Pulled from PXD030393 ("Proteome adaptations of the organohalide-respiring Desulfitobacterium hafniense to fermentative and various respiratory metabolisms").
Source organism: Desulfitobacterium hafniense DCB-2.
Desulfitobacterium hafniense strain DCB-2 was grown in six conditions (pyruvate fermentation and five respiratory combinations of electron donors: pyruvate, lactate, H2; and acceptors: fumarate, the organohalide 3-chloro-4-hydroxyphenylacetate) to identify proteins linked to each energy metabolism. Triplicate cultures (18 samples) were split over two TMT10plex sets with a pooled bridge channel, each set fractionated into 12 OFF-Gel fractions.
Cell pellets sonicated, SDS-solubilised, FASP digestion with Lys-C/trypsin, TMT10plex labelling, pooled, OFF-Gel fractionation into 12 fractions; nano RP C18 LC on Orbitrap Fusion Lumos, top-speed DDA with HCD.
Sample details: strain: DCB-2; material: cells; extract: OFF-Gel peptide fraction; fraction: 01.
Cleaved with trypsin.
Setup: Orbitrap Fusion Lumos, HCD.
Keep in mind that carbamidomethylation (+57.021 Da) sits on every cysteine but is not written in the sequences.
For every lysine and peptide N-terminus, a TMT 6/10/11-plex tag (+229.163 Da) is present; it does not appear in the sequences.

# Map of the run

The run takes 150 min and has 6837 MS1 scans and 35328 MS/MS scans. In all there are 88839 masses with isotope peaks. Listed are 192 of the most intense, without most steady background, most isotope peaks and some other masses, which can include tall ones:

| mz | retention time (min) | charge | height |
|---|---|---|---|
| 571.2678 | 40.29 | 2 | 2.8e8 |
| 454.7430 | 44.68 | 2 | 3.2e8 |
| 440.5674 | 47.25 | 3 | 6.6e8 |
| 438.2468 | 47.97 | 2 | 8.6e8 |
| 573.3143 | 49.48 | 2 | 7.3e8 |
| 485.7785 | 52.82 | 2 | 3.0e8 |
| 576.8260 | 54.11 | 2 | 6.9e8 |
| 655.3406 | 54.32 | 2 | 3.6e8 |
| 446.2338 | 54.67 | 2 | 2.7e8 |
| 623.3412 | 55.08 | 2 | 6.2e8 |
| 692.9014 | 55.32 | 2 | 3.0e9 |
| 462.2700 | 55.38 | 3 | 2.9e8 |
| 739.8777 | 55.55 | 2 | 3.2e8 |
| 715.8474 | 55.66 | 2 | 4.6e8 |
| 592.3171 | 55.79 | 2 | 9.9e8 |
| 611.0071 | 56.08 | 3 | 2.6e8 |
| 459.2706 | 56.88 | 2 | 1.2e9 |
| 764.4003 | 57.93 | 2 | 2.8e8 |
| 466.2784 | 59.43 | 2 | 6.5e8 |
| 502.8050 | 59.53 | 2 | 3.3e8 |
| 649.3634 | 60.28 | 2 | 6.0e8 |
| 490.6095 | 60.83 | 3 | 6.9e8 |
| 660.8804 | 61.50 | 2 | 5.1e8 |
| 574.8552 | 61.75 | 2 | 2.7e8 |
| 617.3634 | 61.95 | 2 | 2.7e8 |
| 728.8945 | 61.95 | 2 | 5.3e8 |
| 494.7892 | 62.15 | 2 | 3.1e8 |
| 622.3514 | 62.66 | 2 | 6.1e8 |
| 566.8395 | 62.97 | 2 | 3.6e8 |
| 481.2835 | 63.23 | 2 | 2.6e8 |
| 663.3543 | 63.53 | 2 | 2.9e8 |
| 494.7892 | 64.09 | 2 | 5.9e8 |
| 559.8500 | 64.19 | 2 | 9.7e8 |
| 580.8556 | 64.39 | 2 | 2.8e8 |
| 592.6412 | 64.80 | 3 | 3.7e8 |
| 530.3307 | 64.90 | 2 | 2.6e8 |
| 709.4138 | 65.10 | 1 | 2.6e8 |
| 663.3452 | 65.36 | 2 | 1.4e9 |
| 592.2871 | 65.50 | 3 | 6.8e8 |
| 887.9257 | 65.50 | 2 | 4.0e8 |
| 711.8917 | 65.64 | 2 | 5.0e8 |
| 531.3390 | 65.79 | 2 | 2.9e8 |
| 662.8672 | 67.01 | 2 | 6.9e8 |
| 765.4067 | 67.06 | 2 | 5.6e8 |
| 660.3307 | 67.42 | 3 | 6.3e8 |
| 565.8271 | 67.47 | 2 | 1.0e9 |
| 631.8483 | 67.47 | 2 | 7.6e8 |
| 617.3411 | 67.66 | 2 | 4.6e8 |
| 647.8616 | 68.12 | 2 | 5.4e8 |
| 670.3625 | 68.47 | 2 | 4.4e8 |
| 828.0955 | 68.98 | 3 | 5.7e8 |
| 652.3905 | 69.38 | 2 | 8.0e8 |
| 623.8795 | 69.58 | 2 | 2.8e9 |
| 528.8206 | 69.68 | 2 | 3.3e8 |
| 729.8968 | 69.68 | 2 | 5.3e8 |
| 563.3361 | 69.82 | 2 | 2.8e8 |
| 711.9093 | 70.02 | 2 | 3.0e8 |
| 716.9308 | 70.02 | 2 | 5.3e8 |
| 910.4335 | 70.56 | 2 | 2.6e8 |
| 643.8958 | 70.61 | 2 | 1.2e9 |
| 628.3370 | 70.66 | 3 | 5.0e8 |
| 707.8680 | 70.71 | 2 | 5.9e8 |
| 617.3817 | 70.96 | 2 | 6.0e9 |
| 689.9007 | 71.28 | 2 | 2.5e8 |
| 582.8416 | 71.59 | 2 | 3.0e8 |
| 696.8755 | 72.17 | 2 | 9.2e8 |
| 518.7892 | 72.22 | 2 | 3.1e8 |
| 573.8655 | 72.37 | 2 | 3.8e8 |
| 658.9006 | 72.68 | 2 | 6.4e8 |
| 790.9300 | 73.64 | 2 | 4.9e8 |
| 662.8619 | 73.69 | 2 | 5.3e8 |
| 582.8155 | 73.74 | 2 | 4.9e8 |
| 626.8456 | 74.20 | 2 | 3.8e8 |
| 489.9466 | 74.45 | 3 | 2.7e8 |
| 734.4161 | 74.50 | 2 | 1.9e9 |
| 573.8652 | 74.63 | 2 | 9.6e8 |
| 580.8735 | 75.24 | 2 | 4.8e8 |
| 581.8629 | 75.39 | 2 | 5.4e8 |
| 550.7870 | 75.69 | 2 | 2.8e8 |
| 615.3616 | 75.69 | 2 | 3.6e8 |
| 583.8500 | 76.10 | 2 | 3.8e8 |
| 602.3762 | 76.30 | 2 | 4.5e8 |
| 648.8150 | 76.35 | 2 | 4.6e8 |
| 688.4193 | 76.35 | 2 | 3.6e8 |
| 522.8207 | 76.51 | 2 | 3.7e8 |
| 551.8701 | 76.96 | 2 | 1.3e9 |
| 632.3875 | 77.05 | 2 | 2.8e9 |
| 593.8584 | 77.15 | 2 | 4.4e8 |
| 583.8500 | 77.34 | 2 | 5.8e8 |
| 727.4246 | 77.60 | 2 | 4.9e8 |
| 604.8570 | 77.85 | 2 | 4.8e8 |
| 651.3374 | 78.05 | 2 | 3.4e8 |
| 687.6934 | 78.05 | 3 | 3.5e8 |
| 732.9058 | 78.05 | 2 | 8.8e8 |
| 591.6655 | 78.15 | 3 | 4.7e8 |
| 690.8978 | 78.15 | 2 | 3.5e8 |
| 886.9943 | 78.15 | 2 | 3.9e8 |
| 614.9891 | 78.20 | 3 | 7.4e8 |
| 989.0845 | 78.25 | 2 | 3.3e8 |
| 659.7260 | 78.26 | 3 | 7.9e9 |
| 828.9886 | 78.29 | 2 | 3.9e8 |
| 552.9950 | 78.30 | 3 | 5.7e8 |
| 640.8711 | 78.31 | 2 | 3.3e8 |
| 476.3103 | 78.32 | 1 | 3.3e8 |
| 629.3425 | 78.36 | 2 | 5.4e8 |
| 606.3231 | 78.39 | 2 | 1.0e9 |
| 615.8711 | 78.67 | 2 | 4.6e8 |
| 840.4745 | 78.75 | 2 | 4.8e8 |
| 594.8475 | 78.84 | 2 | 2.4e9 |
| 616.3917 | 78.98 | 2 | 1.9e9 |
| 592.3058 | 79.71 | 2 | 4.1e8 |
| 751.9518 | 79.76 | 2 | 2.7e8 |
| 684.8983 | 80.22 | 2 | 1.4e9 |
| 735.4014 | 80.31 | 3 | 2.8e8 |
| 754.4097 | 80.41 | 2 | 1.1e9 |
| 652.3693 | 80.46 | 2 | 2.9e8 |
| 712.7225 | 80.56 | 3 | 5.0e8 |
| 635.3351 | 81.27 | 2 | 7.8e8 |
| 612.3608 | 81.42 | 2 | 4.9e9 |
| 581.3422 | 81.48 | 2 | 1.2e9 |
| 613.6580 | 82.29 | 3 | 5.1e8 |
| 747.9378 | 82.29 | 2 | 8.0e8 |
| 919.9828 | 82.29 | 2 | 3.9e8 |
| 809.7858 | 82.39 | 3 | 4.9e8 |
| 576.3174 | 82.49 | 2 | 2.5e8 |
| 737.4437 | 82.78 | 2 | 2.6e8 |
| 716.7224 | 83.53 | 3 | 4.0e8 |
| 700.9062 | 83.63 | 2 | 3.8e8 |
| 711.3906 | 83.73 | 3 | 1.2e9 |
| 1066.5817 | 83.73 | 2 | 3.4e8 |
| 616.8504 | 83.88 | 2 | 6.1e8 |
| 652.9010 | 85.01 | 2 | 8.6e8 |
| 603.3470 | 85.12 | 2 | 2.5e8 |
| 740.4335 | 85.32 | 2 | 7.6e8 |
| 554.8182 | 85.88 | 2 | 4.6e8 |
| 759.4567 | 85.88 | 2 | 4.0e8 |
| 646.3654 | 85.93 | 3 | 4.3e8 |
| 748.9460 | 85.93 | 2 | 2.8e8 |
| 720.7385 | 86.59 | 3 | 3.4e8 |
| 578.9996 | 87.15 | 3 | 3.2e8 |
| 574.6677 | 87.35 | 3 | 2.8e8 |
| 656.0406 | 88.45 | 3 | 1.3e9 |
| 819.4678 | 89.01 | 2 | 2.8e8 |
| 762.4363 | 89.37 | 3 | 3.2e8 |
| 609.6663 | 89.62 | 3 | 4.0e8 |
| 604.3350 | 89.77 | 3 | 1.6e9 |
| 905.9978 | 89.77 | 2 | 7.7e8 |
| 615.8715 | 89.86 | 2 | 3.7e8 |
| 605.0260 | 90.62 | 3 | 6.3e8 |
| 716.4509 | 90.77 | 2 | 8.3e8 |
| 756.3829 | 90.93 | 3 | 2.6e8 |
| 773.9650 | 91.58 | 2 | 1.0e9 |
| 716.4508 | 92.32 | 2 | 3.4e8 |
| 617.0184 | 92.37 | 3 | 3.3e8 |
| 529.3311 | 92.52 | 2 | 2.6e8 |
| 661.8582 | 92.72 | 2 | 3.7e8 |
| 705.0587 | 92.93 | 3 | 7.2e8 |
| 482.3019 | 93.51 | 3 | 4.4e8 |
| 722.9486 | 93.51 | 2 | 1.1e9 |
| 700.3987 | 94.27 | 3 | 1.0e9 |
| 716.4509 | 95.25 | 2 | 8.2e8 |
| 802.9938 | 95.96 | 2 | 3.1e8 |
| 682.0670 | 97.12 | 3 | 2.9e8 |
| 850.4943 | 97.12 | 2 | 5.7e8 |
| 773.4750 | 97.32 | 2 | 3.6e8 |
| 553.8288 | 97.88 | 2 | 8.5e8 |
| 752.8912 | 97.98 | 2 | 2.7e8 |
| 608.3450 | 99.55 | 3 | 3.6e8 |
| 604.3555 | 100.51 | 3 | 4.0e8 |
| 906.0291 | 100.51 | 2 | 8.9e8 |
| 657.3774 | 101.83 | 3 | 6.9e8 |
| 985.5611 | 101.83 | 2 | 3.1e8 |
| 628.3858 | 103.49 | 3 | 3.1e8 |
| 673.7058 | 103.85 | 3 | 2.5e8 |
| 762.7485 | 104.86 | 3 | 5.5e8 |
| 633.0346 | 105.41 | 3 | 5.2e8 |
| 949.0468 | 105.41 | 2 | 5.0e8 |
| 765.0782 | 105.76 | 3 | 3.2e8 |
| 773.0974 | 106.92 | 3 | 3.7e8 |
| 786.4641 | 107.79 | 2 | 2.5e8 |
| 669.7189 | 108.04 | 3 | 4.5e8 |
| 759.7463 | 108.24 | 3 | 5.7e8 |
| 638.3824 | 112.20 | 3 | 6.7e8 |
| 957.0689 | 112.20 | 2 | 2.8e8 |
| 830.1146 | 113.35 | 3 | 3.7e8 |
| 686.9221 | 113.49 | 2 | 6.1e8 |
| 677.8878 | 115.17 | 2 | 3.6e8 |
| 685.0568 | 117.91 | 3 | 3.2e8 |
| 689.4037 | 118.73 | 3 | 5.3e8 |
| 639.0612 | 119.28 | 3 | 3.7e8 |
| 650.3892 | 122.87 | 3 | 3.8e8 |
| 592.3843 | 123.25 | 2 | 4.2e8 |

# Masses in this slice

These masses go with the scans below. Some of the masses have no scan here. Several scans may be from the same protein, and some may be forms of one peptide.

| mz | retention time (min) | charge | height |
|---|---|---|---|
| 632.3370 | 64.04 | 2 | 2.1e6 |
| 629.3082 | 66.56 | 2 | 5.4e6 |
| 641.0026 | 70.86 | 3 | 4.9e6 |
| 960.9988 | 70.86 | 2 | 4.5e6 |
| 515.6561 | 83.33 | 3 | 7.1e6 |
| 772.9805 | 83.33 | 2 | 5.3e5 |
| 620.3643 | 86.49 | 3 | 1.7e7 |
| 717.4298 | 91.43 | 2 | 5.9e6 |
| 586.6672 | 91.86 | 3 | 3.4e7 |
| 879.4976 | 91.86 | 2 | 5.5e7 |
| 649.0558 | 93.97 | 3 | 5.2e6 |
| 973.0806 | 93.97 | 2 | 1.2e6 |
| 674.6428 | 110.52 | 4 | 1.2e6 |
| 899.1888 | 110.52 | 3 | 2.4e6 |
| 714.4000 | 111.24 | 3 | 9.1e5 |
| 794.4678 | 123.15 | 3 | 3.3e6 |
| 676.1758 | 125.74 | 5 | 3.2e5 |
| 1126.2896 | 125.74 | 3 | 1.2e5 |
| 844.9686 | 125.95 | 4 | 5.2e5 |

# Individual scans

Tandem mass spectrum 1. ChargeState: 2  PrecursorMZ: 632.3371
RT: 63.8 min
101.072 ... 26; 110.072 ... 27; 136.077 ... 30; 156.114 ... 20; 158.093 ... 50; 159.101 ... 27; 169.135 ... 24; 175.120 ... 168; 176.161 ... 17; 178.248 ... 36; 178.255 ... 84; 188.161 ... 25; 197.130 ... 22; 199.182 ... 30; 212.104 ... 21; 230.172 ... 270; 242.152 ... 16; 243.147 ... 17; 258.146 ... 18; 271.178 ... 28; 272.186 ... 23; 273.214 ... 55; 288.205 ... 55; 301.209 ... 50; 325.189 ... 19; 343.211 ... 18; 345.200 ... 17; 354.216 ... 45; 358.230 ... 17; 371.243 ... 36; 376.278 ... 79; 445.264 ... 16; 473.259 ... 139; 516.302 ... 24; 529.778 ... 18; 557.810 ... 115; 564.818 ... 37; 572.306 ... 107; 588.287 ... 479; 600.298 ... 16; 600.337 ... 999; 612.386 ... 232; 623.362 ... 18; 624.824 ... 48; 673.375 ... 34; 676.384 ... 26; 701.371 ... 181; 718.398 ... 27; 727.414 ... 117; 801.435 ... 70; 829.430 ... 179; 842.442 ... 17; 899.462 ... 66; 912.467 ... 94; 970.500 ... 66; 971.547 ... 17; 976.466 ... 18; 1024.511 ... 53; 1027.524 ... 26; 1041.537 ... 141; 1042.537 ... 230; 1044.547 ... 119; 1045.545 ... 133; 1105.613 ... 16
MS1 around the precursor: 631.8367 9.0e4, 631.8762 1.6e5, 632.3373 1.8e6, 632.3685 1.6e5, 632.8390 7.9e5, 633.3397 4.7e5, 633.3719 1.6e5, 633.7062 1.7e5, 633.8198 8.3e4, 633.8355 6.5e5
Best match: AGDDLQM(ox)IR
How sure: 99%
From: DUF445 domain-containing protein (Dhaf_4525, B8FWM8)
Peak annotations: 101.07 = Imm-Q; 158.09 = y1-NH3; 175.12 = y1; 230.17 = intact tag; 271.18 = y2-NH3; 273.21 = a1; 288.21 = y2; 301.21 = b1; 358.23 = b2; 371.24 = y3-CH4SO; 445.26 = a3; 473.26 = b3; 588.29 = b4; 600.34 = parent-CH4SO 2+; 612.39 = y5-CH4SO; 673.38 = a5; 676.38 = y5; 701.37 = b5; 727.41 = y6-CH4SO; 801.44 = a6; 829.43 = b6; 842.44 = y7-CH4SO; 899.46 = y8-CH4SO; 912.47 = b7-CH4SO; 976.47 = b7

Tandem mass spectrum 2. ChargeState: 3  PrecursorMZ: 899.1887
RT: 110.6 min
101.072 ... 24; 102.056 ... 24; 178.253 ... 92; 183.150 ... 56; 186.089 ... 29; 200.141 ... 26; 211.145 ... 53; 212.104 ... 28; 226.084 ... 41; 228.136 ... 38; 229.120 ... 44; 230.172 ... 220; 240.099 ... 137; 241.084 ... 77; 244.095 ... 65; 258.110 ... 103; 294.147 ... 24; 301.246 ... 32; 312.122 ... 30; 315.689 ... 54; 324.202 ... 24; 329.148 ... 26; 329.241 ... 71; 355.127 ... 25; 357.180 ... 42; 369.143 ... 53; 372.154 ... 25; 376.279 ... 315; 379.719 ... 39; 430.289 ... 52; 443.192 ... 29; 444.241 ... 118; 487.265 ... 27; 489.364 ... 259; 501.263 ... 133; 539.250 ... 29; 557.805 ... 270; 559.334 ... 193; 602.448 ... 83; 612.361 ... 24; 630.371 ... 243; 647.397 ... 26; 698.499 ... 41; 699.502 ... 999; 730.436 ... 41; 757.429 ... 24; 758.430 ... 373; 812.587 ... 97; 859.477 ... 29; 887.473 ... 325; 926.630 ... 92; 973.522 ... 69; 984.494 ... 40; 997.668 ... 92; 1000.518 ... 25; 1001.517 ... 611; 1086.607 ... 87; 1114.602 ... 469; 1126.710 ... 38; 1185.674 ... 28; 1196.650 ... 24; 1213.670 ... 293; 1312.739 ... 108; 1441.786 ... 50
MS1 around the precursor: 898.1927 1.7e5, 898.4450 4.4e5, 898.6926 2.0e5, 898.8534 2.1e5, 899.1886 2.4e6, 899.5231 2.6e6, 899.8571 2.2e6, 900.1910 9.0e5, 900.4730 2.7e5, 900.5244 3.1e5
Best match: VTEAQENLVVEQEANLPLLK
How sure: 99%
From: Efflux transporter, RND family, MFP subunit (Dhaf_1550, B8FP75)
Peak annotations: 101.07 = Imm-Q; 102.06 = Imm-E; 183.15 = internal-LP-CO; 186.09 = internal-AN; 200.14 = internal-NL-CO; 211.15 = internal-LP; 226.08 = internal-EN-H2O; 228.14 = internal-NL; 229.12 = internal-VE; 230.17 = intact tag; 240.10 = internal-QE-H2O; 244.10 = internal-EN; 258.11 = internal-QE; 301.25 = a1; 329.15 = internal-EAQ; 329.24 = b1; 357.18 = internal-ENL; 372.15 = internal-QEN; 376.28 = y1; 430.29 = b2; 443.19 = internal-AQEN; 489.36 = y2; 559.33 = b3; 602.45 = y3; 612.36 = b4-H2O; 630.37 = b4; 699.50 = y4; 730.44 = a5; 758.43 = b5; 812.59 = y5; 859.48 = a6; 887.47 = b6; 926.63 = y6; 973.52 = a7; 984.49 = b7-NH3; 997.67 = y7; 1001.52 = b7; 1086.61 = a8; 1114.60 = b8; 1126.71 = y8; 1185.67 = a9; 1196.65 = b9-NH3; 1213.67 = b9; 1312.74 = b10; 1441.79 = b11

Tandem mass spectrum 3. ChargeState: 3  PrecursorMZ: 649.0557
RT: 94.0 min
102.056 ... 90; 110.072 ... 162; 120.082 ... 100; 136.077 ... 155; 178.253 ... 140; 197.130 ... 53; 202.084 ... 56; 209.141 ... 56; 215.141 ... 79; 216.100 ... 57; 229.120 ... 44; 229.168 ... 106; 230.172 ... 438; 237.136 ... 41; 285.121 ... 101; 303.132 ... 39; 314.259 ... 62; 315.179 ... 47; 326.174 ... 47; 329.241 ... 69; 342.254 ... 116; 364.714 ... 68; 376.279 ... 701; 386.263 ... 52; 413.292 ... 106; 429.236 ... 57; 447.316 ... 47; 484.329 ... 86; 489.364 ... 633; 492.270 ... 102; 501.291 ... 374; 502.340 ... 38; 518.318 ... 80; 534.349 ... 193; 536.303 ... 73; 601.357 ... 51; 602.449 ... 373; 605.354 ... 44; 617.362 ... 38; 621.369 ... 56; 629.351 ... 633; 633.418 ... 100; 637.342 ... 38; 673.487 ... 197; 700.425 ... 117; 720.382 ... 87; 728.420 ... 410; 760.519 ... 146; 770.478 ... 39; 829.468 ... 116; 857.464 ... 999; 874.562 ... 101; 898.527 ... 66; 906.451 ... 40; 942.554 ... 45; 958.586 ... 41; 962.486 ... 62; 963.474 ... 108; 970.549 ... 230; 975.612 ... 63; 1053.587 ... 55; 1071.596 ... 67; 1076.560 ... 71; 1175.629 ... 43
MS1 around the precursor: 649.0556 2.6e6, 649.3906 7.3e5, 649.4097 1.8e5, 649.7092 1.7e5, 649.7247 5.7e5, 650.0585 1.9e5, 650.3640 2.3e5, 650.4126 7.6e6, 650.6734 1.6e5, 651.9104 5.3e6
Best match: VGDQVEITNSALLK
How sure: 99%
From: Efflux transporter, RND family, MFP subunit (Dhaf_1550, B8FP75)
Peak annotations: 102.06 = Imm-E; 197.13 = internal-IT-H2O; 202.08 = internal-NS; 215.14 = internal-IT; 216.10 = internal-TN; 229.12 = internal-VE; 230.17 = intact tag; 285.12 = internal-TNS-H2O; 303.13 = internal-TNS; 329.24 = b1; 376.28 = y1; 386.26 = b2; 489.36 = y2; 501.29 = b3; 601.36 = a4; 602.45 = y3; 629.35 = b4; 673.49 = y4; 700.43 = a5; 728.42 = b5; 760.52 = y5; 829.47 = a6; 857.46 = b6; 874.56 = y6; 942.55 = a7; 958.59 = y7-NH3; 970.55 = b7; 975.61 = y7; 1053.59 = b8-H2O; 1071.60 = b8
Likely also present: FDIDANGIVHVSAK [z=3] - 447.32 = y2; 492.27 = b2; 534.35 = y3; 605.35 = b3; 633.42 = y4; 720.38 = b4; 770.48 = y5; 962.49 = b7

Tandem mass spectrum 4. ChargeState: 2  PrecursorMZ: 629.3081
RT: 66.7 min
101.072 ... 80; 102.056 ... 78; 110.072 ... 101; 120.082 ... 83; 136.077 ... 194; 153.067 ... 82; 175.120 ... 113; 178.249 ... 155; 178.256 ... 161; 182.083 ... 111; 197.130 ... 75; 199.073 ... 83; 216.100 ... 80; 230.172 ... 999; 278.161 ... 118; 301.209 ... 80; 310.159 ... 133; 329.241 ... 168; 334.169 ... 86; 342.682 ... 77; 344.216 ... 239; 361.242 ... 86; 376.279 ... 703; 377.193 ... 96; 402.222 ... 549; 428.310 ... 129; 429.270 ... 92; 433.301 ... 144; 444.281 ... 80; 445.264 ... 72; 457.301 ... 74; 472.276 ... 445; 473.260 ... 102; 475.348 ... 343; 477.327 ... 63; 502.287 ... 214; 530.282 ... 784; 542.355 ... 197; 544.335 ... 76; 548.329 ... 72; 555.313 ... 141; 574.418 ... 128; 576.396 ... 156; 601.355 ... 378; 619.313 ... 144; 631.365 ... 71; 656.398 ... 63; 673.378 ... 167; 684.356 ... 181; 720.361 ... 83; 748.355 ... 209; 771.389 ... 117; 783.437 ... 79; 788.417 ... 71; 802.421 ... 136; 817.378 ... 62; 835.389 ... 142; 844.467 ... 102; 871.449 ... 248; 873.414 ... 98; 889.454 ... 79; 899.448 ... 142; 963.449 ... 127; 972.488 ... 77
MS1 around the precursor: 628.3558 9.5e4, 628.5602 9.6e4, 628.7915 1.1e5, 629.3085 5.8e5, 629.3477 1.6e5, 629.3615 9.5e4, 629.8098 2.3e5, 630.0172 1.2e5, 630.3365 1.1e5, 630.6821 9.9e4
Best match: NQM(ox)ESQLY
How sure: 99%
From: Methylenetetrahydrofolate reductase (Dhaf_0077, B8FY41)
Peak annotations: 101.07 = Imm-Q; 102.06 = Imm-E; 136.08 = Imm-Y; 182.08 = y1; 230.17 = intact tag; 344.22 = b1; 444.28 = a2; 472.28 = b2; 555.31 = b3-CH4SO; 619.31 = b3; 684.36 = b4-CH4SO; 720.36 = a4; 748.36 = b4; 771.39 = b5-CH4SO; 817.38 = b5-H2O; 835.39 = b5; 899.45 = b6-CH4SO; 963.45 = b6

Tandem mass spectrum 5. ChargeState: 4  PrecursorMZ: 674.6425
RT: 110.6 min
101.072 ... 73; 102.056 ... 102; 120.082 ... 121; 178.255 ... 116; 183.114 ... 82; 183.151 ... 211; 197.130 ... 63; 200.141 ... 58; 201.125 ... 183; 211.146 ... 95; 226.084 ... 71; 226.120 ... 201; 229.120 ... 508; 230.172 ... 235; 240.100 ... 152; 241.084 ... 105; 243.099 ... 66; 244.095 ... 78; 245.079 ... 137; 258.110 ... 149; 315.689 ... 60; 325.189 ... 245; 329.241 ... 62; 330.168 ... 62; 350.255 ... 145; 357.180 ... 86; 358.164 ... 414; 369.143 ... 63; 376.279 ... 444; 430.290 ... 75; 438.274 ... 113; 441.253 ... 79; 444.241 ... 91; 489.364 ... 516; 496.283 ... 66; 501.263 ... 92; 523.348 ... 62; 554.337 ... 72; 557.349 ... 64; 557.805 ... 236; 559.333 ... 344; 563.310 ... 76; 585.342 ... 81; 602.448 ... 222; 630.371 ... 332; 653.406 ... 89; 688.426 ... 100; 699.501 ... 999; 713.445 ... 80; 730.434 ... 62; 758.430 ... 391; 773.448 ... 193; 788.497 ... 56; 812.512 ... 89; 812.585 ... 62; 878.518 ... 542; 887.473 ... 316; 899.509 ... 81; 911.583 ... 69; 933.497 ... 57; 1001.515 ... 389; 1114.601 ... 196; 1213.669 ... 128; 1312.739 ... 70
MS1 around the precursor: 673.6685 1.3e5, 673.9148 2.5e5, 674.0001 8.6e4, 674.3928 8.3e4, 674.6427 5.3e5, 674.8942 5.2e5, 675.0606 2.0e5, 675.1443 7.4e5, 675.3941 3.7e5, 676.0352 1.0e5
Same neutral mass as scan 2, in a different charge state and at about the same time. The peaks in common include scan 2's b8, b9, b10, y1, y2, y3, y4 and y5.
Best match: VTEAQENLVVEQEANLPLLK
How sure: 99%
From: Efflux transporter, RND family, MFP subunit (Dhaf_1550, B8FP75)
Peak annotations: 101.07 = Imm-Q; 102.06 = Imm-E; 183.15 = internal-LP-CO; 201.13 = internal-VE-CO; 211.15 = internal-LP; 226.08 = internal-EN-H2O; 229.12 = internal-VE; 230.17 = intact tag; 240.10 = internal-QE-H2O; 244.10 = internal-EN; 258.11 = internal-QE; 325.19 = internal-NLP; 329.24 = b1; 350.26 = y4 2+; 357.18 = internal-ENL; 376.28 = y1; 430.29 = b2; 438.27 = internal-NLPL; 489.36 = y2; 559.33 = b3; 602.45 = y3; 630.37 = b4; 699.50 = y4; 730.43 = a5; 758.43 = b5; 812.59 = y5; 887.47 = b6; 1001.52 = b7; 1114.60 = b8; 1213.67 = b9; 1312.74 = b10

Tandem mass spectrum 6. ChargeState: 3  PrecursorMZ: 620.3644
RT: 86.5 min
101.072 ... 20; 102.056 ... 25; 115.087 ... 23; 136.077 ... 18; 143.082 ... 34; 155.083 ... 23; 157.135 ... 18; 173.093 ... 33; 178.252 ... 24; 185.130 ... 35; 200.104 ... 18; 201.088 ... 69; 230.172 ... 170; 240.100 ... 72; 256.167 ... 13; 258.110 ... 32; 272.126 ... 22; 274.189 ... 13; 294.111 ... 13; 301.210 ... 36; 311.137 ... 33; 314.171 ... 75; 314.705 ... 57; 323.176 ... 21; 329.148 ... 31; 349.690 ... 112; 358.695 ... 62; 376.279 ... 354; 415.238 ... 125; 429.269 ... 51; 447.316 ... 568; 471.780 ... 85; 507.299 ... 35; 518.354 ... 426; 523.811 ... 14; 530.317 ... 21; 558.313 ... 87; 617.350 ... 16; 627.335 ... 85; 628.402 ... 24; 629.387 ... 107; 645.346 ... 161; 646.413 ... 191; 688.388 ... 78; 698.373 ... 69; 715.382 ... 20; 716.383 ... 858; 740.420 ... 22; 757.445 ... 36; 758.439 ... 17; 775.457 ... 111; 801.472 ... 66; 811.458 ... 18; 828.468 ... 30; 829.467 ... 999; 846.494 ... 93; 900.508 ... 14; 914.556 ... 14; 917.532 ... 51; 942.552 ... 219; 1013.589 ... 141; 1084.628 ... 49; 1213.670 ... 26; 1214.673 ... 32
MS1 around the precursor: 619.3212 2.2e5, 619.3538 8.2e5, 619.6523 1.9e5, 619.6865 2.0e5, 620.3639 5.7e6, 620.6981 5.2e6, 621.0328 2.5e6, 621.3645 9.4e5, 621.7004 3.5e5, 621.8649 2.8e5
Best match: AQESALLAAEQAAK
How sure: 99%
From: Methylenetetrahydrofolate reductase (Dhaf_0077, B8FY41)
Peak annotations: 101.07 = Imm-Q; 102.06 = Imm-E; 115.09 = internal-AA-CO; 143.08 = internal-AA; 157.14 = internal-AL-CO; 173.09 = internal-AE-CO; 185.13 = internal-AL; 200.10 = internal-QA; 201.09 = internal-AE; 230.17 = intact tag; 240.10 = internal-QE-H2O; 256.17 = internal-LAA; 258.11 = internal-QE; 272.13 = internal-AAE; 301.21 = b1; 311.14 = internal-AEQ-H2O; 329.15 = internal-AEQ; 376.28 = y1; 415.24 = y6-NH3 2+; 429.27 = b2; 447.32 = y2; 507.30 = y8-NH3 2+; 518.35 = y3; 530.32 = a3; 558.31 = b3; 617.35 = a4; 627.34 = b4-H2O; 628.40 = y4-H2O; 629.39 = y4-NH3; 645.35 = b4; 646.41 = y4; 688.39 = a5; 698.37 = b5-H2O; 716.38 = b5; 757.45 = y5-H2O; 775.46 = y5; 801.47 = a6; 811.46 = b6-H2O; 829.47 = b6; 846.49 = y6; 900.51 = y7-NH3; 914.56 = a7; 917.53 = y7; 942.55 = b7; 1013.59 = b8; 1084.63 = b9; 1213.67 = b10; 1214.67 = b10 13C

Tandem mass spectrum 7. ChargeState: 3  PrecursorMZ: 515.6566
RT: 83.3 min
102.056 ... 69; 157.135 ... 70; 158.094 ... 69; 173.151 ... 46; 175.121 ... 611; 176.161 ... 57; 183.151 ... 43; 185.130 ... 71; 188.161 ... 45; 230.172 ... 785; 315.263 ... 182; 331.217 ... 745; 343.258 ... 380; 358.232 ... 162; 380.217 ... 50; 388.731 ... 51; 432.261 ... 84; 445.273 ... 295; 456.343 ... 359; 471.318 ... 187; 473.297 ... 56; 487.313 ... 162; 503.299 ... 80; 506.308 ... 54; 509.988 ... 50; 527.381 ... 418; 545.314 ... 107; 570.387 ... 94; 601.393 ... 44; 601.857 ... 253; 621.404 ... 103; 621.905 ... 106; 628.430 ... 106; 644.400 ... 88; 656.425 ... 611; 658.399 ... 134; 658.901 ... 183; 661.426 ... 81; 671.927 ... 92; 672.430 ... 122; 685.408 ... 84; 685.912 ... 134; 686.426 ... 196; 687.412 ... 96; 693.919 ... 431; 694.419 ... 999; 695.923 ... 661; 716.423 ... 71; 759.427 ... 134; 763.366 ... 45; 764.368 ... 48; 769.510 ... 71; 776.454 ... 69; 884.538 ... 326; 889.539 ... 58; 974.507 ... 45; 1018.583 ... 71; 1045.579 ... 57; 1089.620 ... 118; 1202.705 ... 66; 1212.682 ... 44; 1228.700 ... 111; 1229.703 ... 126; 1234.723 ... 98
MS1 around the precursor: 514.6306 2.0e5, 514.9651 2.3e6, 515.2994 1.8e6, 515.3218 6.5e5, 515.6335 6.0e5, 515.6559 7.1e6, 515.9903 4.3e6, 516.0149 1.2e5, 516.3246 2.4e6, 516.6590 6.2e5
Best match: LLAEIDKER
How sure: 99%
From: Methylenetetrahydrofolate reductase (Dhaf_0077, B8FY41)
Peak annotations: 102.06 = Imm-E; 157.14 = internal-LA-CO; 158.09 = y1-NH3; 175.12 = y1; 185.13 = internal-LA; 230.17 = intact tag; 315.26 = a1; 331.22 = y3 2+; 343.26 = b1; 380.22 = y4-NH3 2+; 388.73 = y4 2+; 445.27 = y5 2+; 456.34 = b2; 473.30 = internal-DK; 487.31 = internal-KE; 527.38 = b3; 545.31 = y7 2+; 601.86 = y8 2+; 621.40 = b7 2+; 621.91 = b7 2+ 13C; 628.43 = a4; 644.40 = y3-NH3; 656.43 = b4; 661.43 = y3; 759.43 = y4-NH3; 769.51 = b5; 776.45 = y4; 884.54 = b6; 889.54 = y5; 1018.58 = y6; 1089.62 = y7; 1202.71 = y8

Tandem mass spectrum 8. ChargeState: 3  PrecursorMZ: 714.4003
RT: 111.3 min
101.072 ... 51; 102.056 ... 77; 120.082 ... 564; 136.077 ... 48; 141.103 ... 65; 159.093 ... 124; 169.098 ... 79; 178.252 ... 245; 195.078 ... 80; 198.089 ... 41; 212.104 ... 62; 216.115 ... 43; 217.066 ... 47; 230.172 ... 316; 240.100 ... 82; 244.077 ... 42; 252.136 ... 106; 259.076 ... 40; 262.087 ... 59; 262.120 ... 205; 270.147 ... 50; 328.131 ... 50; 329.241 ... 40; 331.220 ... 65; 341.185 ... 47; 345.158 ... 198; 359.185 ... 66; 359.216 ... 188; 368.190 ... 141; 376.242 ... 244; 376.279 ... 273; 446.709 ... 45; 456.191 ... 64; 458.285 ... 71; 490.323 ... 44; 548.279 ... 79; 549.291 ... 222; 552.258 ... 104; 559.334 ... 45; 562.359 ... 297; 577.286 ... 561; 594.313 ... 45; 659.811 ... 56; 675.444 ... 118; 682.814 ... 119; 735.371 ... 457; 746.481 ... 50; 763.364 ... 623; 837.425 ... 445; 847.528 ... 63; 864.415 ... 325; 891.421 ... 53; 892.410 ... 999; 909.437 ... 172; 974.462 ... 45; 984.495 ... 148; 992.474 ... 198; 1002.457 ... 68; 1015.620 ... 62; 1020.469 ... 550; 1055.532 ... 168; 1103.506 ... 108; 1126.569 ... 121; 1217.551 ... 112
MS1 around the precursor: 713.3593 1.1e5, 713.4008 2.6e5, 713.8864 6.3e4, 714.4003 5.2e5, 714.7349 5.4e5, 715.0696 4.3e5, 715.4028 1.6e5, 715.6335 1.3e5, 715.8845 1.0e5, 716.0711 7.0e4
Best match: VETYDFAAPATAIWK
How sure: 99%
From: DUF445 domain-containing protein (Dhaf_4525, B8FWM8)
Peak annotations: 102.06 = Imm-E; 120.08 = Imm-F; 136.08 = Imm-Y; 159.09 = Imm-W; 230.17 = intact tag; 252.14 = internal-PAT-H2O; 270.15 = internal-PAT; 329.24 = b1; 341.19 = internal-APAT; 376.28 = y1; 458.29 = b2; 559.33 = b3; 562.36 = y2; 675.44 = y3; 746.48 = y4; 837.43 = b5; 847.53 = y5; 984.50 = b6; 1015.62 = y7; 1055.53 = b7; 1126.57 = b8

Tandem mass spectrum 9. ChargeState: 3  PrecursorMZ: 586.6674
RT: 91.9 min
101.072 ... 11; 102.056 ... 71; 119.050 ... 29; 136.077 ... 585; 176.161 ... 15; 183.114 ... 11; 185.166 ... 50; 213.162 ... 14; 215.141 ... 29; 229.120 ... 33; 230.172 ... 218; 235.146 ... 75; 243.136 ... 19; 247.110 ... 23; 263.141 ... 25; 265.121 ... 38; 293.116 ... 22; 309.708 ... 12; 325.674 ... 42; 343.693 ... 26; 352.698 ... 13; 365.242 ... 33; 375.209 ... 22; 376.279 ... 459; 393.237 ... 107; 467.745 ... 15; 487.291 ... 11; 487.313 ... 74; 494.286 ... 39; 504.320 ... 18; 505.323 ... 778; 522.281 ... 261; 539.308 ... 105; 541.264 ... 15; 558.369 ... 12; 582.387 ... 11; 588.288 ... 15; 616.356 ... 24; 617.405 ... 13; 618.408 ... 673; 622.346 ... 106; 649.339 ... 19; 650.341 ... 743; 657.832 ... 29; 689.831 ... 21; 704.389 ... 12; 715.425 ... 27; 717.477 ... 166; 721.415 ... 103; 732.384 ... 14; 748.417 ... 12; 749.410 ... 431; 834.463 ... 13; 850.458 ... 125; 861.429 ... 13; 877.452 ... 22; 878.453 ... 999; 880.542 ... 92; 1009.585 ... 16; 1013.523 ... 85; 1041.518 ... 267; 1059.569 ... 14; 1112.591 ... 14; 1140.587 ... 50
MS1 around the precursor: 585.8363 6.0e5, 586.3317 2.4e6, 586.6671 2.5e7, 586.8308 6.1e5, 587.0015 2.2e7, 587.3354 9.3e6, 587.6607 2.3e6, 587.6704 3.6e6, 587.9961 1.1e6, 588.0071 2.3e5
Best match: YEQVEYVIEK
How sure: 99%
From: Methylenetetrahydrofolate reductase (Dhaf_0077, B8FY41)
Peak annotations: 101.07 = Imm-Q; 102.06 = Imm-E; 136.08 = Imm-Y; 185.17 = internal-VI-CO; 213.16 = internal-VI; 215.14 = internal-IE-CO; 229.12 = internal-VE; 230.17 = intact tag; 235.15 = internal-YV-CO; 243.14 = internal-IE; 263.14 = internal-YV; 265.12 = internal-EY-CO; 293.12 = internal-EY; 309.71 = y3 2+; 365.24 = a1; 376.28 = y1; 393.24 = b1; 487.31 = y2-H2O; 494.29 = a2; 505.32 = y2; 522.28 = b2; 618.41 = y3; 622.35 = a3; 650.34 = b3; 717.48 = y4; 721.42 = a4; 732.38 = b4-NH3; 749.41 = b4; 850.46 = a5; 861.43 = b5-NH3; 878.45 = b5; 880.54 = y5; 1009.59 = y6; 1013.52 = a6; 1041.52 = b6; 1112.59 = a7; 1140.59 = b7

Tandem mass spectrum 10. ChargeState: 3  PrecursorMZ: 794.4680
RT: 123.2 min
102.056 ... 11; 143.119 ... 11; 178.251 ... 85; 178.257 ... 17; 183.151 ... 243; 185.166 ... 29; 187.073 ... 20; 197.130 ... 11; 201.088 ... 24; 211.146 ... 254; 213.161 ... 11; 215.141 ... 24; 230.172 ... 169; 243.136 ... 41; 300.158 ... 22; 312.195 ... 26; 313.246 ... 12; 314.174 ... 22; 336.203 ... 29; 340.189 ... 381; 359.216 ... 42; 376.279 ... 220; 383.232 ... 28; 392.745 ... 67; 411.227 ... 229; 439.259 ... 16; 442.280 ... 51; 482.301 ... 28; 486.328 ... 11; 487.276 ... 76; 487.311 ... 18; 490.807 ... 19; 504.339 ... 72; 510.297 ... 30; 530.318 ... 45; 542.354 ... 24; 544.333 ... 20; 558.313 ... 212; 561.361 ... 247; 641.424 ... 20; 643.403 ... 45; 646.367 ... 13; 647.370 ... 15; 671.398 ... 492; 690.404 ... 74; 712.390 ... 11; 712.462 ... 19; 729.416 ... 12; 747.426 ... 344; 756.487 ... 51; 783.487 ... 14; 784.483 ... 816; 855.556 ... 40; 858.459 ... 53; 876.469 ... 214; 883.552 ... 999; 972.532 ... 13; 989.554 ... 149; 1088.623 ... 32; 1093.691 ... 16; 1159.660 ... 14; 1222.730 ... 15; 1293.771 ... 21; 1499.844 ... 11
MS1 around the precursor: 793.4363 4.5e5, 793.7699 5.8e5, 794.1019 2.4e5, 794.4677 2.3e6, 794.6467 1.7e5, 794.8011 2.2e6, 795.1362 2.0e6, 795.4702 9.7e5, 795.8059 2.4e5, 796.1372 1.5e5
Best match: EQALLVPLEAVIEGEGQK
How sure: 99%
From: Efflux transporter, RND family, MFP subunit (Dhaf_1550, B8FP75)
Peak annotations: 102.06 = Imm-E; 183.15 = internal-PL-CO; 185.17 = internal-LV-CO; 187.07 = internal-EG; 197.13 = internal-VP; 201.09 = internal-EA; 211.15 = internal-PL; 213.16 = internal-LV; 215.14 = internal-LE-CO; 230.17 = intact tag; 243.14 = internal-LE; 300.16 = internal-EAV; 314.17 = internal-LEA; 340.19 = internal-PLE; 359.22 = b1; 376.28 = y1; 411.23 = internal-PLEA; 439.26 = internal-VPLE; 486.33 = y2-H2O; 487.28 = b2; 487.31 = y2-NH3; 504.34 = y2; 510.30 = internal-PLEAV; 530.32 = a3; 544.33 = y3-NH3; 558.31 = b3; 561.36 = y3; 643.40 = a4; 671.40 = b4; 690.40 = y4; 729.42 = y5-H2O; 747.43 = y5; 756.49 = a5; 784.48 = b5; 855.56 = a6; 858.46 = y6-H2O; 876.47 = y6; 883.55 = b6; 972.53 = y7-NH3; 989.55 = y7; 1088.62 = y8; 1093.69 = b8; 1159.66 = y9; 1222.73 = b9; 1293.77 = b10

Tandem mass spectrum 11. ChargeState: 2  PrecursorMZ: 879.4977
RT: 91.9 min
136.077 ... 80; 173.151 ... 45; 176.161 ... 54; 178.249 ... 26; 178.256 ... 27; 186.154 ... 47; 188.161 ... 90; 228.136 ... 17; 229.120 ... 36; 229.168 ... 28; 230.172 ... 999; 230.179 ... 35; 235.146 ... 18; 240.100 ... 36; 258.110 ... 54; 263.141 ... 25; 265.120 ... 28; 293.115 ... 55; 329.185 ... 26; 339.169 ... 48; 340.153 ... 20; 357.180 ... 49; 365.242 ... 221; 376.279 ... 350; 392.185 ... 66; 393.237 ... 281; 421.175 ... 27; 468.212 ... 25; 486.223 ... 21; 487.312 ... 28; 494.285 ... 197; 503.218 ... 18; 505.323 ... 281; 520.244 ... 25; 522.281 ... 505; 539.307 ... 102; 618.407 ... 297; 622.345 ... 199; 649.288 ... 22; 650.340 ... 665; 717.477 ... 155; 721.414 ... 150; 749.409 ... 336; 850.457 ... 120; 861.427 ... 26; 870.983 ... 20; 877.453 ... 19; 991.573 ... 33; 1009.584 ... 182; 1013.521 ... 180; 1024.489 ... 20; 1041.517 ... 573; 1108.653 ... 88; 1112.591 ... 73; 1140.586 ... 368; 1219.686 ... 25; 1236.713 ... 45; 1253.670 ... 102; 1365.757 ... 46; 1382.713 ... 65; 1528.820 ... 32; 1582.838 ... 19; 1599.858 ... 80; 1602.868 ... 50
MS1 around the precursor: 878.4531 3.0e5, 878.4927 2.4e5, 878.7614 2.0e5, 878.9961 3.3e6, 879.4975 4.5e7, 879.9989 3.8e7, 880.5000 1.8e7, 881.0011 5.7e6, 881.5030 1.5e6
Same neutral mass as scan 9, at another charge and at about the same time. Recurring here: scan 9's b4, b6, b7, y1, y2, y3, y4 and y6.
Best match: YEQVEYVIEK
How sure: 99%
From: Methylenetetrahydrofolate reductase (Dhaf_0077, B8FY41)
Peak annotations: 136.08 = Imm-Y; 228.14 = internal-QV; 229.12 = internal-VE; 230.17 = intact tag; 235.15 = internal-YV-CO; 240.10 = internal-EQ-H2O; 258.11 = internal-EQ; 263.14 = internal-YV; 265.12 = internal-EY-CO; 293.12 = internal-EY; 339.17 = internal-EQV-H2O; 357.18 = internal-EQV; 365.24 = a1; 376.28 = y1; 392.19 = internal-VEY; 393.24 = b1; 486.22 = internal-EQVE; 487.31 = y2-H2O; 494.29 = a2; 505.32 = y2; 520.24 = internal-QVEY; 522.28 = b2; 618.41 = y3; 622.35 = a3; 650.34 = b3; 717.48 = y4; 721.41 = a4; 749.41 = b4; 861.43 = b5-NH3; 870.98 = parent-NH3 2+; 991.57 = y6-H2O; 1009.58 = y6; 1013.52 = a6; 1024.49 = b6-NH3; 1041.52 = b6; 1108.65 = y7; 1112.59 = a7; 1140.59 = b7; 1219.69 = y8-NH3; 1236.71 = y8; 1253.67 = b8; 1365.76 = y9; 1382.71 = b9

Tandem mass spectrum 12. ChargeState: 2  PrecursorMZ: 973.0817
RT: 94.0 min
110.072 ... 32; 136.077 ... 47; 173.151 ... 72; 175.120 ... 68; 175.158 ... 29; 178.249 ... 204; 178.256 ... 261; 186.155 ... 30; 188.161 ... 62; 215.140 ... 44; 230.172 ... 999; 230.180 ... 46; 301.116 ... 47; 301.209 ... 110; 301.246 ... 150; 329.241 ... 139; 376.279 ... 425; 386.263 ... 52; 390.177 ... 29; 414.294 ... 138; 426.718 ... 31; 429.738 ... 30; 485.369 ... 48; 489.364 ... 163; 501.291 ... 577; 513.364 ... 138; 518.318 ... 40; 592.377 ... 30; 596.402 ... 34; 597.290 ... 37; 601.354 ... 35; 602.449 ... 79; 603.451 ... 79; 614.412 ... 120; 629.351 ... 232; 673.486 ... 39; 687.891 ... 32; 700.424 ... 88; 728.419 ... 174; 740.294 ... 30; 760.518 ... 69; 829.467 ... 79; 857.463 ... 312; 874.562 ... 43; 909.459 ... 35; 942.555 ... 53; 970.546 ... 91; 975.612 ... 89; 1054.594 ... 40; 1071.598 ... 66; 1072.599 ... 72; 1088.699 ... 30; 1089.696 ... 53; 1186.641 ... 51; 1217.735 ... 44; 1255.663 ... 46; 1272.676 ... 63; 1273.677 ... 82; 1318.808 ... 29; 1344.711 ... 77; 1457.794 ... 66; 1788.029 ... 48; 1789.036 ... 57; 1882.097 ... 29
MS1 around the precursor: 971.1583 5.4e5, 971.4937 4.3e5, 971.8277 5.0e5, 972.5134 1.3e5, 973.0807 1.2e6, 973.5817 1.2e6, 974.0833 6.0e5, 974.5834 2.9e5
Same neutral mass as scan 3, at another charge and at about the same time. Shared peaks include scan 3's b8, y1, y2, y3, y4, y5, y6 and y7.
Best match: VGDQVEITNSALLK
How sure: 99%
From: Efflux transporter, RND family, MFP subunit (Dhaf_1550, B8FP75)
Peak annotations: 215.14 = internal-IT; 230.17 = intact tag; 301.12 = internal-GDQ; 301.25 = a1; 329.24 = b1; 376.28 = y1; 386.26 = b2; 489.36 = y2; 501.29 = b3; 601.35 = a4; 602.45 = y3; 629.35 = b4; 673.49 = y4; 700.42 = a5; 728.42 = b5; 760.52 = y5; 829.47 = a6; 857.46 = b6; 874.56 = y6; 942.56 = a7; 970.55 = b7; 975.61 = y7; 1071.60 = b8; 1072.60 = b8 13C; 1088.70 = y8; 1217.74 = y9; 1272.68 = b10; 1273.68 = b10 13C

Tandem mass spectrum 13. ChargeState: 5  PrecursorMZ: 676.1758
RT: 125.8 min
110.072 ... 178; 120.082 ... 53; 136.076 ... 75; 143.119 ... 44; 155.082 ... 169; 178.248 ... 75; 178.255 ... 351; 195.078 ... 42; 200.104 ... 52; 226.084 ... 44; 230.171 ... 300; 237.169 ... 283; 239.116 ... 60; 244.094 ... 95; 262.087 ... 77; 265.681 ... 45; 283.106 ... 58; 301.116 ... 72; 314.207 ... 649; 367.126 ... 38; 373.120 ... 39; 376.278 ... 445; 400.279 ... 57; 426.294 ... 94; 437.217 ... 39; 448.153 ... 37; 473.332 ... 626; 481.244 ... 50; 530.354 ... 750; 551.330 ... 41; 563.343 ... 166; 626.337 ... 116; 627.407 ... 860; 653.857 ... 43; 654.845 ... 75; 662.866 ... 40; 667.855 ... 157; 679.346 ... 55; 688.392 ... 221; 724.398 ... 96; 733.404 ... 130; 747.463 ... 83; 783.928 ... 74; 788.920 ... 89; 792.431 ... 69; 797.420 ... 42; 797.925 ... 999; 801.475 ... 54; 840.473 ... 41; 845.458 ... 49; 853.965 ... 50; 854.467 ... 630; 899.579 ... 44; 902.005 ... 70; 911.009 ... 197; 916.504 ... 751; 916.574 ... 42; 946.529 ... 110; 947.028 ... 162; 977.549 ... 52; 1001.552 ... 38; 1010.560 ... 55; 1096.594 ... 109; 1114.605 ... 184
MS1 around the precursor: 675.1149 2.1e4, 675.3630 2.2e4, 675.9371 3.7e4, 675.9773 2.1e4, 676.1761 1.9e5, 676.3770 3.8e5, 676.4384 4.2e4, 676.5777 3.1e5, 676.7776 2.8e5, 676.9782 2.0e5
Best match: PVFDLDPTHTLELIAQM(ox)NEGLGIPGPK
How sure: 99%
From: Methylenetetrahydrofolate reductase (Dhaf_0077, B8FY41)
Peak annotations: 110.07 = Imm-H; 120.08 = Imm-F; 155.08 = internal-PG; 200.10 = internal-AQ; 226.08 = internal-NE-H2O; 230.17 = intact tag; 237.17 = y2 2+; 239.12 = internal-TH; 244.09 = internal-NE; 262.09 = internal-M(ox)N; 265.68 = y3 2+; 283.11 = internal-NEG-H2O; 301.12 = internal-NEG; 314.21 = y4 2+; 376.28 = y1; 426.29 = b2; 437.22 = internal-PTHT; 448.15 = internal-M(ox)NEG; 473.33 = y2; 481.24 = internal-HTLE; 530.35 = y3; 626.34 = b9 2+; 627.41 = y4; 667.86 = b10-H2O 2+; 679.35 = internal-PTHTLE; 688.39 = b4; 724.40 = b11-H2O 2+; 733.40 = b11 2+; 788.92 = b12-H2O 2+; 797.93 = b12 2+; 801.48 = b5; 845.46 = b13-H2O 2+; 854.47 = b13 2+; 902.01 = b14-H2O 2+; 911.01 = b14 2+; 916.50 = b6; 946.53 = b15 2+; 947.03 = b15 2+ 13C; 1001.55 = b16-H2O 2+; 1010.56 = b16 2+; 1096.59 = b8-H2O; 1114.61 = b8

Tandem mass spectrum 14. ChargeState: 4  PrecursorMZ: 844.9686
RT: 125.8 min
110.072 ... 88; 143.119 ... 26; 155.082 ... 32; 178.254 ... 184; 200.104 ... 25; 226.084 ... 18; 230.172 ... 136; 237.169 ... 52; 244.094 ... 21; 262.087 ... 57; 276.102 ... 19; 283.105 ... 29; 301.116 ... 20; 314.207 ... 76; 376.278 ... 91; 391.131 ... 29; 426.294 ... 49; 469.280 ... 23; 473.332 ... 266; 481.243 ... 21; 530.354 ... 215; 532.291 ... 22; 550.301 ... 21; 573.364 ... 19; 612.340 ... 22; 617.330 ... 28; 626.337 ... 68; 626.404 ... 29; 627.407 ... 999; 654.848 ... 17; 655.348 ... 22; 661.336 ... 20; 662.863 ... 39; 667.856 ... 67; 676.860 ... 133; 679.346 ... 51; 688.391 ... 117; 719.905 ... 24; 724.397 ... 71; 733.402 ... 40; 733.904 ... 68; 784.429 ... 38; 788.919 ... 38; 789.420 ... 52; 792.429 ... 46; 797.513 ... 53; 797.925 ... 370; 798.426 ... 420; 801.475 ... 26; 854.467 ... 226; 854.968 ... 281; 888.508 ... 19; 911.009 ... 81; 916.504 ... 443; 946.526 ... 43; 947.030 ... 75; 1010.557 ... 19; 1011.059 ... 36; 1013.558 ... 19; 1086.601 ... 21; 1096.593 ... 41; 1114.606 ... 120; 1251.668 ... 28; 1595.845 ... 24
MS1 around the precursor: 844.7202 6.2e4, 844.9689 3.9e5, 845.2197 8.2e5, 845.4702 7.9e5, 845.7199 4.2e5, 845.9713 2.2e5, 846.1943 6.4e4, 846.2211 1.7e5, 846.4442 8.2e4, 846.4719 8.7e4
The same neutral mass as scan 13, at another charge and at about the same time. The peaks in common include scan 13's b15 2+, b16 2+, y1, y2, y2 2+, y3, y4 and y4 2+.
Best match: PVFDLDPTHTLELIAQM(ox)NEGLGIPGPK
How sure: 99%
From: Methylenetetrahydrofolate reductase (Dhaf_0077, B8FY41)
Peak annotations: 110.07 = Imm-H; 155.08 = internal-PG; 200.10 = internal-AQ; 226.08 = internal-NE-H2O; 230.17 = intact tag; 237.17 = y2 2+; 244.09 = internal-NE; 262.09 = internal-M(ox)N; 276.10 = internal-QM(ox); 283.11 = internal-NEG-H2O; 301.12 = internal-NEG; 314.21 = y4 2+; 376.28 = y1; 391.13 = internal-M(ox)NE; 426.29 = b2; 473.33 = y2; 481.24 = internal-HTLE; 530.35 = y3; 550.30 = internal-PTHTL; 573.36 = b3; 617.33 = b9-H2O 2+; 626.34 = b9 2+; 627.41 = y4; 667.86 = b10-H2O 2+; 676.86 = b10 2+; 679.35 = internal-PTHTLE; 688.39 = b4; 724.40 = b11-H2O 2+; 733.40 = b11 2+; 733.90 = b11 2+ 13C; 788.92 = b12-H2O 2+; 789.42 = b12-H2O 2+ 13C; 797.51 = y6; 797.93 = b12 2+; 798.43 = b12 2+ 13C; 801.48 = b5; 854.47 = b13 2+; 854.97 = b13 2+ 13C; 888.51 = a6; 911.01 = b14 2+; 916.50 = b6; 946.53 = b15 2+; 947.03 = b15 2+ 13C; 1010.56 = b16 2+; 1011.06 = b16 2+ 13C; 1013.56 = b7; 1096.59 = b8-H2O; 1114.61 = b8; 1251.67 = b9

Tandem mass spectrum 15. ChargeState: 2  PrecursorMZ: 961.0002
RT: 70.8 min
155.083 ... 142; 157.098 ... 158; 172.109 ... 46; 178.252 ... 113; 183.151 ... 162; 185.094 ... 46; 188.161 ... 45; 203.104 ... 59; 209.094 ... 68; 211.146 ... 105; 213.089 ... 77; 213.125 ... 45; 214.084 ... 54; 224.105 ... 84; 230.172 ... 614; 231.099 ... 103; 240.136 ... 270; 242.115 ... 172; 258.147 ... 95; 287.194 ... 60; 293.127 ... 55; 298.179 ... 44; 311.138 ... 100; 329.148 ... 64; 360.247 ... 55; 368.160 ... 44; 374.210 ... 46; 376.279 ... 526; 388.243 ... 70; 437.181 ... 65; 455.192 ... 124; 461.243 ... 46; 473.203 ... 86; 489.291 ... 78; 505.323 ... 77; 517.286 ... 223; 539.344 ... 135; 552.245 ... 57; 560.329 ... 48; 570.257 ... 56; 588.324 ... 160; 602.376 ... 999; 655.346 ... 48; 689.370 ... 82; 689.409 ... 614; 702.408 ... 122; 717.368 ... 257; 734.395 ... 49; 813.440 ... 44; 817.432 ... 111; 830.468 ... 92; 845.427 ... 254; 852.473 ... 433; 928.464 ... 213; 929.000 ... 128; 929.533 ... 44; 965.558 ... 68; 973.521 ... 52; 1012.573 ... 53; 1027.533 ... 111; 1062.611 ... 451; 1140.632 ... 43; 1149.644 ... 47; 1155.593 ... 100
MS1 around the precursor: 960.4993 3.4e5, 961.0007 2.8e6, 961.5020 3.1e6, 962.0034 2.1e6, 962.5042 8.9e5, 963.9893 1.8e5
Best match: GTEAEQM(ox)VQYYK
How sure: 99%
From: Methylenetetrahydrofolate reductase (Dhaf_0077, B8FY41)
Peak annotations: 230.17 = intact tag; 287.19 = b1; 311.14 = internal-AEQ-H2O; 329.15 = internal-AEQ; 360.25 = a2; 376.28 = y1; 388.24 = b2; 489.29 = a3; 517.29 = b3; 539.34 = y2; 560.33 = a4; 588.32 = b4; 689.37 = a5; 702.41 = y3; 717.37 = b5; 813.44 = y4-NH3; 817.43 = a6; 830.47 = y4; 845.43 = b6; 928.46 = b7-CH4SO; 929.00 = parent-CH4SO 2+; 929.53 = y5; 1012.57 = y6-CH4SO; 1027.53 = b8-CH4SO; 1140.63 = y7-CH4SO; 1155.59 = b9-CH4SO

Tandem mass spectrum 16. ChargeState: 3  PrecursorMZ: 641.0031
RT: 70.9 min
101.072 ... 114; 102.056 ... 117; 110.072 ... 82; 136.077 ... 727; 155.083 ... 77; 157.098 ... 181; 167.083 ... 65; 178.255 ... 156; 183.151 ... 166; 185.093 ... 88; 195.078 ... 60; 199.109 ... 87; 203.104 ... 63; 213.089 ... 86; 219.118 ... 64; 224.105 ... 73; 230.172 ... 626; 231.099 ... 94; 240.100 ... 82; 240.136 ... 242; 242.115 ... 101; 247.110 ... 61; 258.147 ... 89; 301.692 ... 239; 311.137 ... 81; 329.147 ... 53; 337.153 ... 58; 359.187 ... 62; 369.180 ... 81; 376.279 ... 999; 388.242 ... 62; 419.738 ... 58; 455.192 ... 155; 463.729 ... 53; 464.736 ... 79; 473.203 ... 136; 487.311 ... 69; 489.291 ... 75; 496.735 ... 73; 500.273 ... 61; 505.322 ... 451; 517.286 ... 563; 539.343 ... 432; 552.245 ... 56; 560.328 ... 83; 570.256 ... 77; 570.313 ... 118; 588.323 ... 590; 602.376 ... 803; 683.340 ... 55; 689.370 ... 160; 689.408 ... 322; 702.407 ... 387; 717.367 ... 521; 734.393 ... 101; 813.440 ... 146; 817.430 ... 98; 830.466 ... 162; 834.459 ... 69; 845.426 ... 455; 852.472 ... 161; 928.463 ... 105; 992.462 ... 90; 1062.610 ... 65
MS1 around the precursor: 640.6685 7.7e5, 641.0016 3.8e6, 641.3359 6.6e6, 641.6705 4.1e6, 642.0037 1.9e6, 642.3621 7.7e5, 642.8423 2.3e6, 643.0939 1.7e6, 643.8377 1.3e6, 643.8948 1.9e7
Same neutral mass as scan 15, at another charge and at about the same time. Shared peaks include that scan's b3, b4, b5, b6, y1, y2, y3 and y4.
Best match: GTEAEQM(ox)VQYYK
How sure: 99%
From: Methylenetetrahydrofolate reductase (Dhaf_0077, B8FY41)
Peak annotations: 101.07 = Imm-Q; 102.06 = Imm-E; 136.08 = Imm-Y; 203.10 = internal-TE-CO; 213.09 = internal-TE-H2O; 230.17 = intact tag; 231.10 = internal-TE; 311.14 = internal-AEQ-H2O; 329.15 = internal-AEQ; 376.28 = y1; 388.24 = b2; 489.29 = a3; 517.29 = b3; 539.34 = y2; 560.33 = a4; 570.31 = b4-H2O; 588.32 = b4; 689.37 = a5; 702.41 = y3; 717.37 = b5; 813.44 = y4-NH3; 817.43 = a6; 830.47 = y4; 845.43 = b6; 928.46 = b7-CH4SO; 992.46 = b7

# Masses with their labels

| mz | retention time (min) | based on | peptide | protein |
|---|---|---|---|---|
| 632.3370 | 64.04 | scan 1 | AGDDLQM(ox)IR | DUF445 domain-containing protein (B8FWM8) |
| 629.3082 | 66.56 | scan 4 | NQM(ox)ESQLY | Methylenetetrahydrofolate reductase (B8FY41) |
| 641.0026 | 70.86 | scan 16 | GTEAEQM(ox)VQYYK | Methylenetetrahydrofolate reductase (B8FY41) |
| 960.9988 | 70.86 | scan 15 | GTEAEQM(ox)VQYYK | Methylenetetrahydrofolate reductase (B8FY41) |
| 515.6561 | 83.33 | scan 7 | LLAEIDKER | Methylenetetrahydrofolate reductase (B8FY41) |
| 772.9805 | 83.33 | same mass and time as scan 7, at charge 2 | LLAEIDKER | Methylenetetrahydrofolate reductase (B8FY41) |
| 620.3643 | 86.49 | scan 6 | AQESALLAAEQAAK | Methylenetetrahydrofolate reductase (B8FY41) |
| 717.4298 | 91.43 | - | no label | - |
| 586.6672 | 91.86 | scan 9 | YEQVEYVIEK | Methylenetetrahydrofolate reductase (B8FY41) |
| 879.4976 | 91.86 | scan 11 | YEQVEYVIEK | Methylenetetrahydrofolate reductase (B8FY41) |
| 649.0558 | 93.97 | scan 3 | VGDQVEITNSALLK | Efflux transporter, RND family, MFP subunit (B8FP75) |
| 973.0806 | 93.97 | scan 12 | VGDQVEITNSALLK | Efflux transporter, RND family, MFP subunit (B8FP75) |
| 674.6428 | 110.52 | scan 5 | VTEAQENLVVEQEANLPLLK | Efflux transporter, RND family, MFP subunit (B8FP75) |
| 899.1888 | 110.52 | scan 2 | VTEAQENLVVEQEANLPLLK | Efflux transporter, RND family, MFP subunit (B8FP75) |
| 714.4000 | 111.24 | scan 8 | VETYDFAAPATAIWK | DUF445 domain-containing protein (B8FWM8) |
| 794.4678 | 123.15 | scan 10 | EQALLVPLEAVIEGEGQK | Efflux transporter, RND family, MFP subunit (B8FP75) |
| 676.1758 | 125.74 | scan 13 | PVFDLDPTHTLELIAQM(ox)NEGLGIPGPK | Methylenetetrahydrofolate reductase (B8FY41) |
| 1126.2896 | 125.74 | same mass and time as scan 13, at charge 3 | PVFDLDPTHTLELIAQM(ox)NEGLGIPGPK | Methylenetetrahydrofolate reductase (B8FY41) |
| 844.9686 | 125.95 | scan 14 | PVFDLDPTHTLELIAQM(ox)NEGLGIPGPK | Methylenetetrahydrofolate reductase (B8FY41) |

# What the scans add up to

- Scans 1 and 8: 2 peptides of DUF445 domain-containing protein (Dhaf_4525, B8FWM8). These scans cover residues 117-131 and 377-385 of its 407 residues.
- Scans 2, 3, 5, 10 and 12: 3 peptides of Efflux transporter, RND family, MFP subunit (Dhaf_1550, B8FP75). These scans cover residues 175-194, 266-279 and 337-354 of its 413 residues.
- Scans 4, 6, 7, 9, 11, 13, 14, 15 and 16: 6 peptides of Methylenetetrahydrofolate reductase (Dhaf_0077, B8FY41). These scans cover residues 31-44, 91-98, 126-152, 173-184, 252-260 and 298-307 of its 523 residues.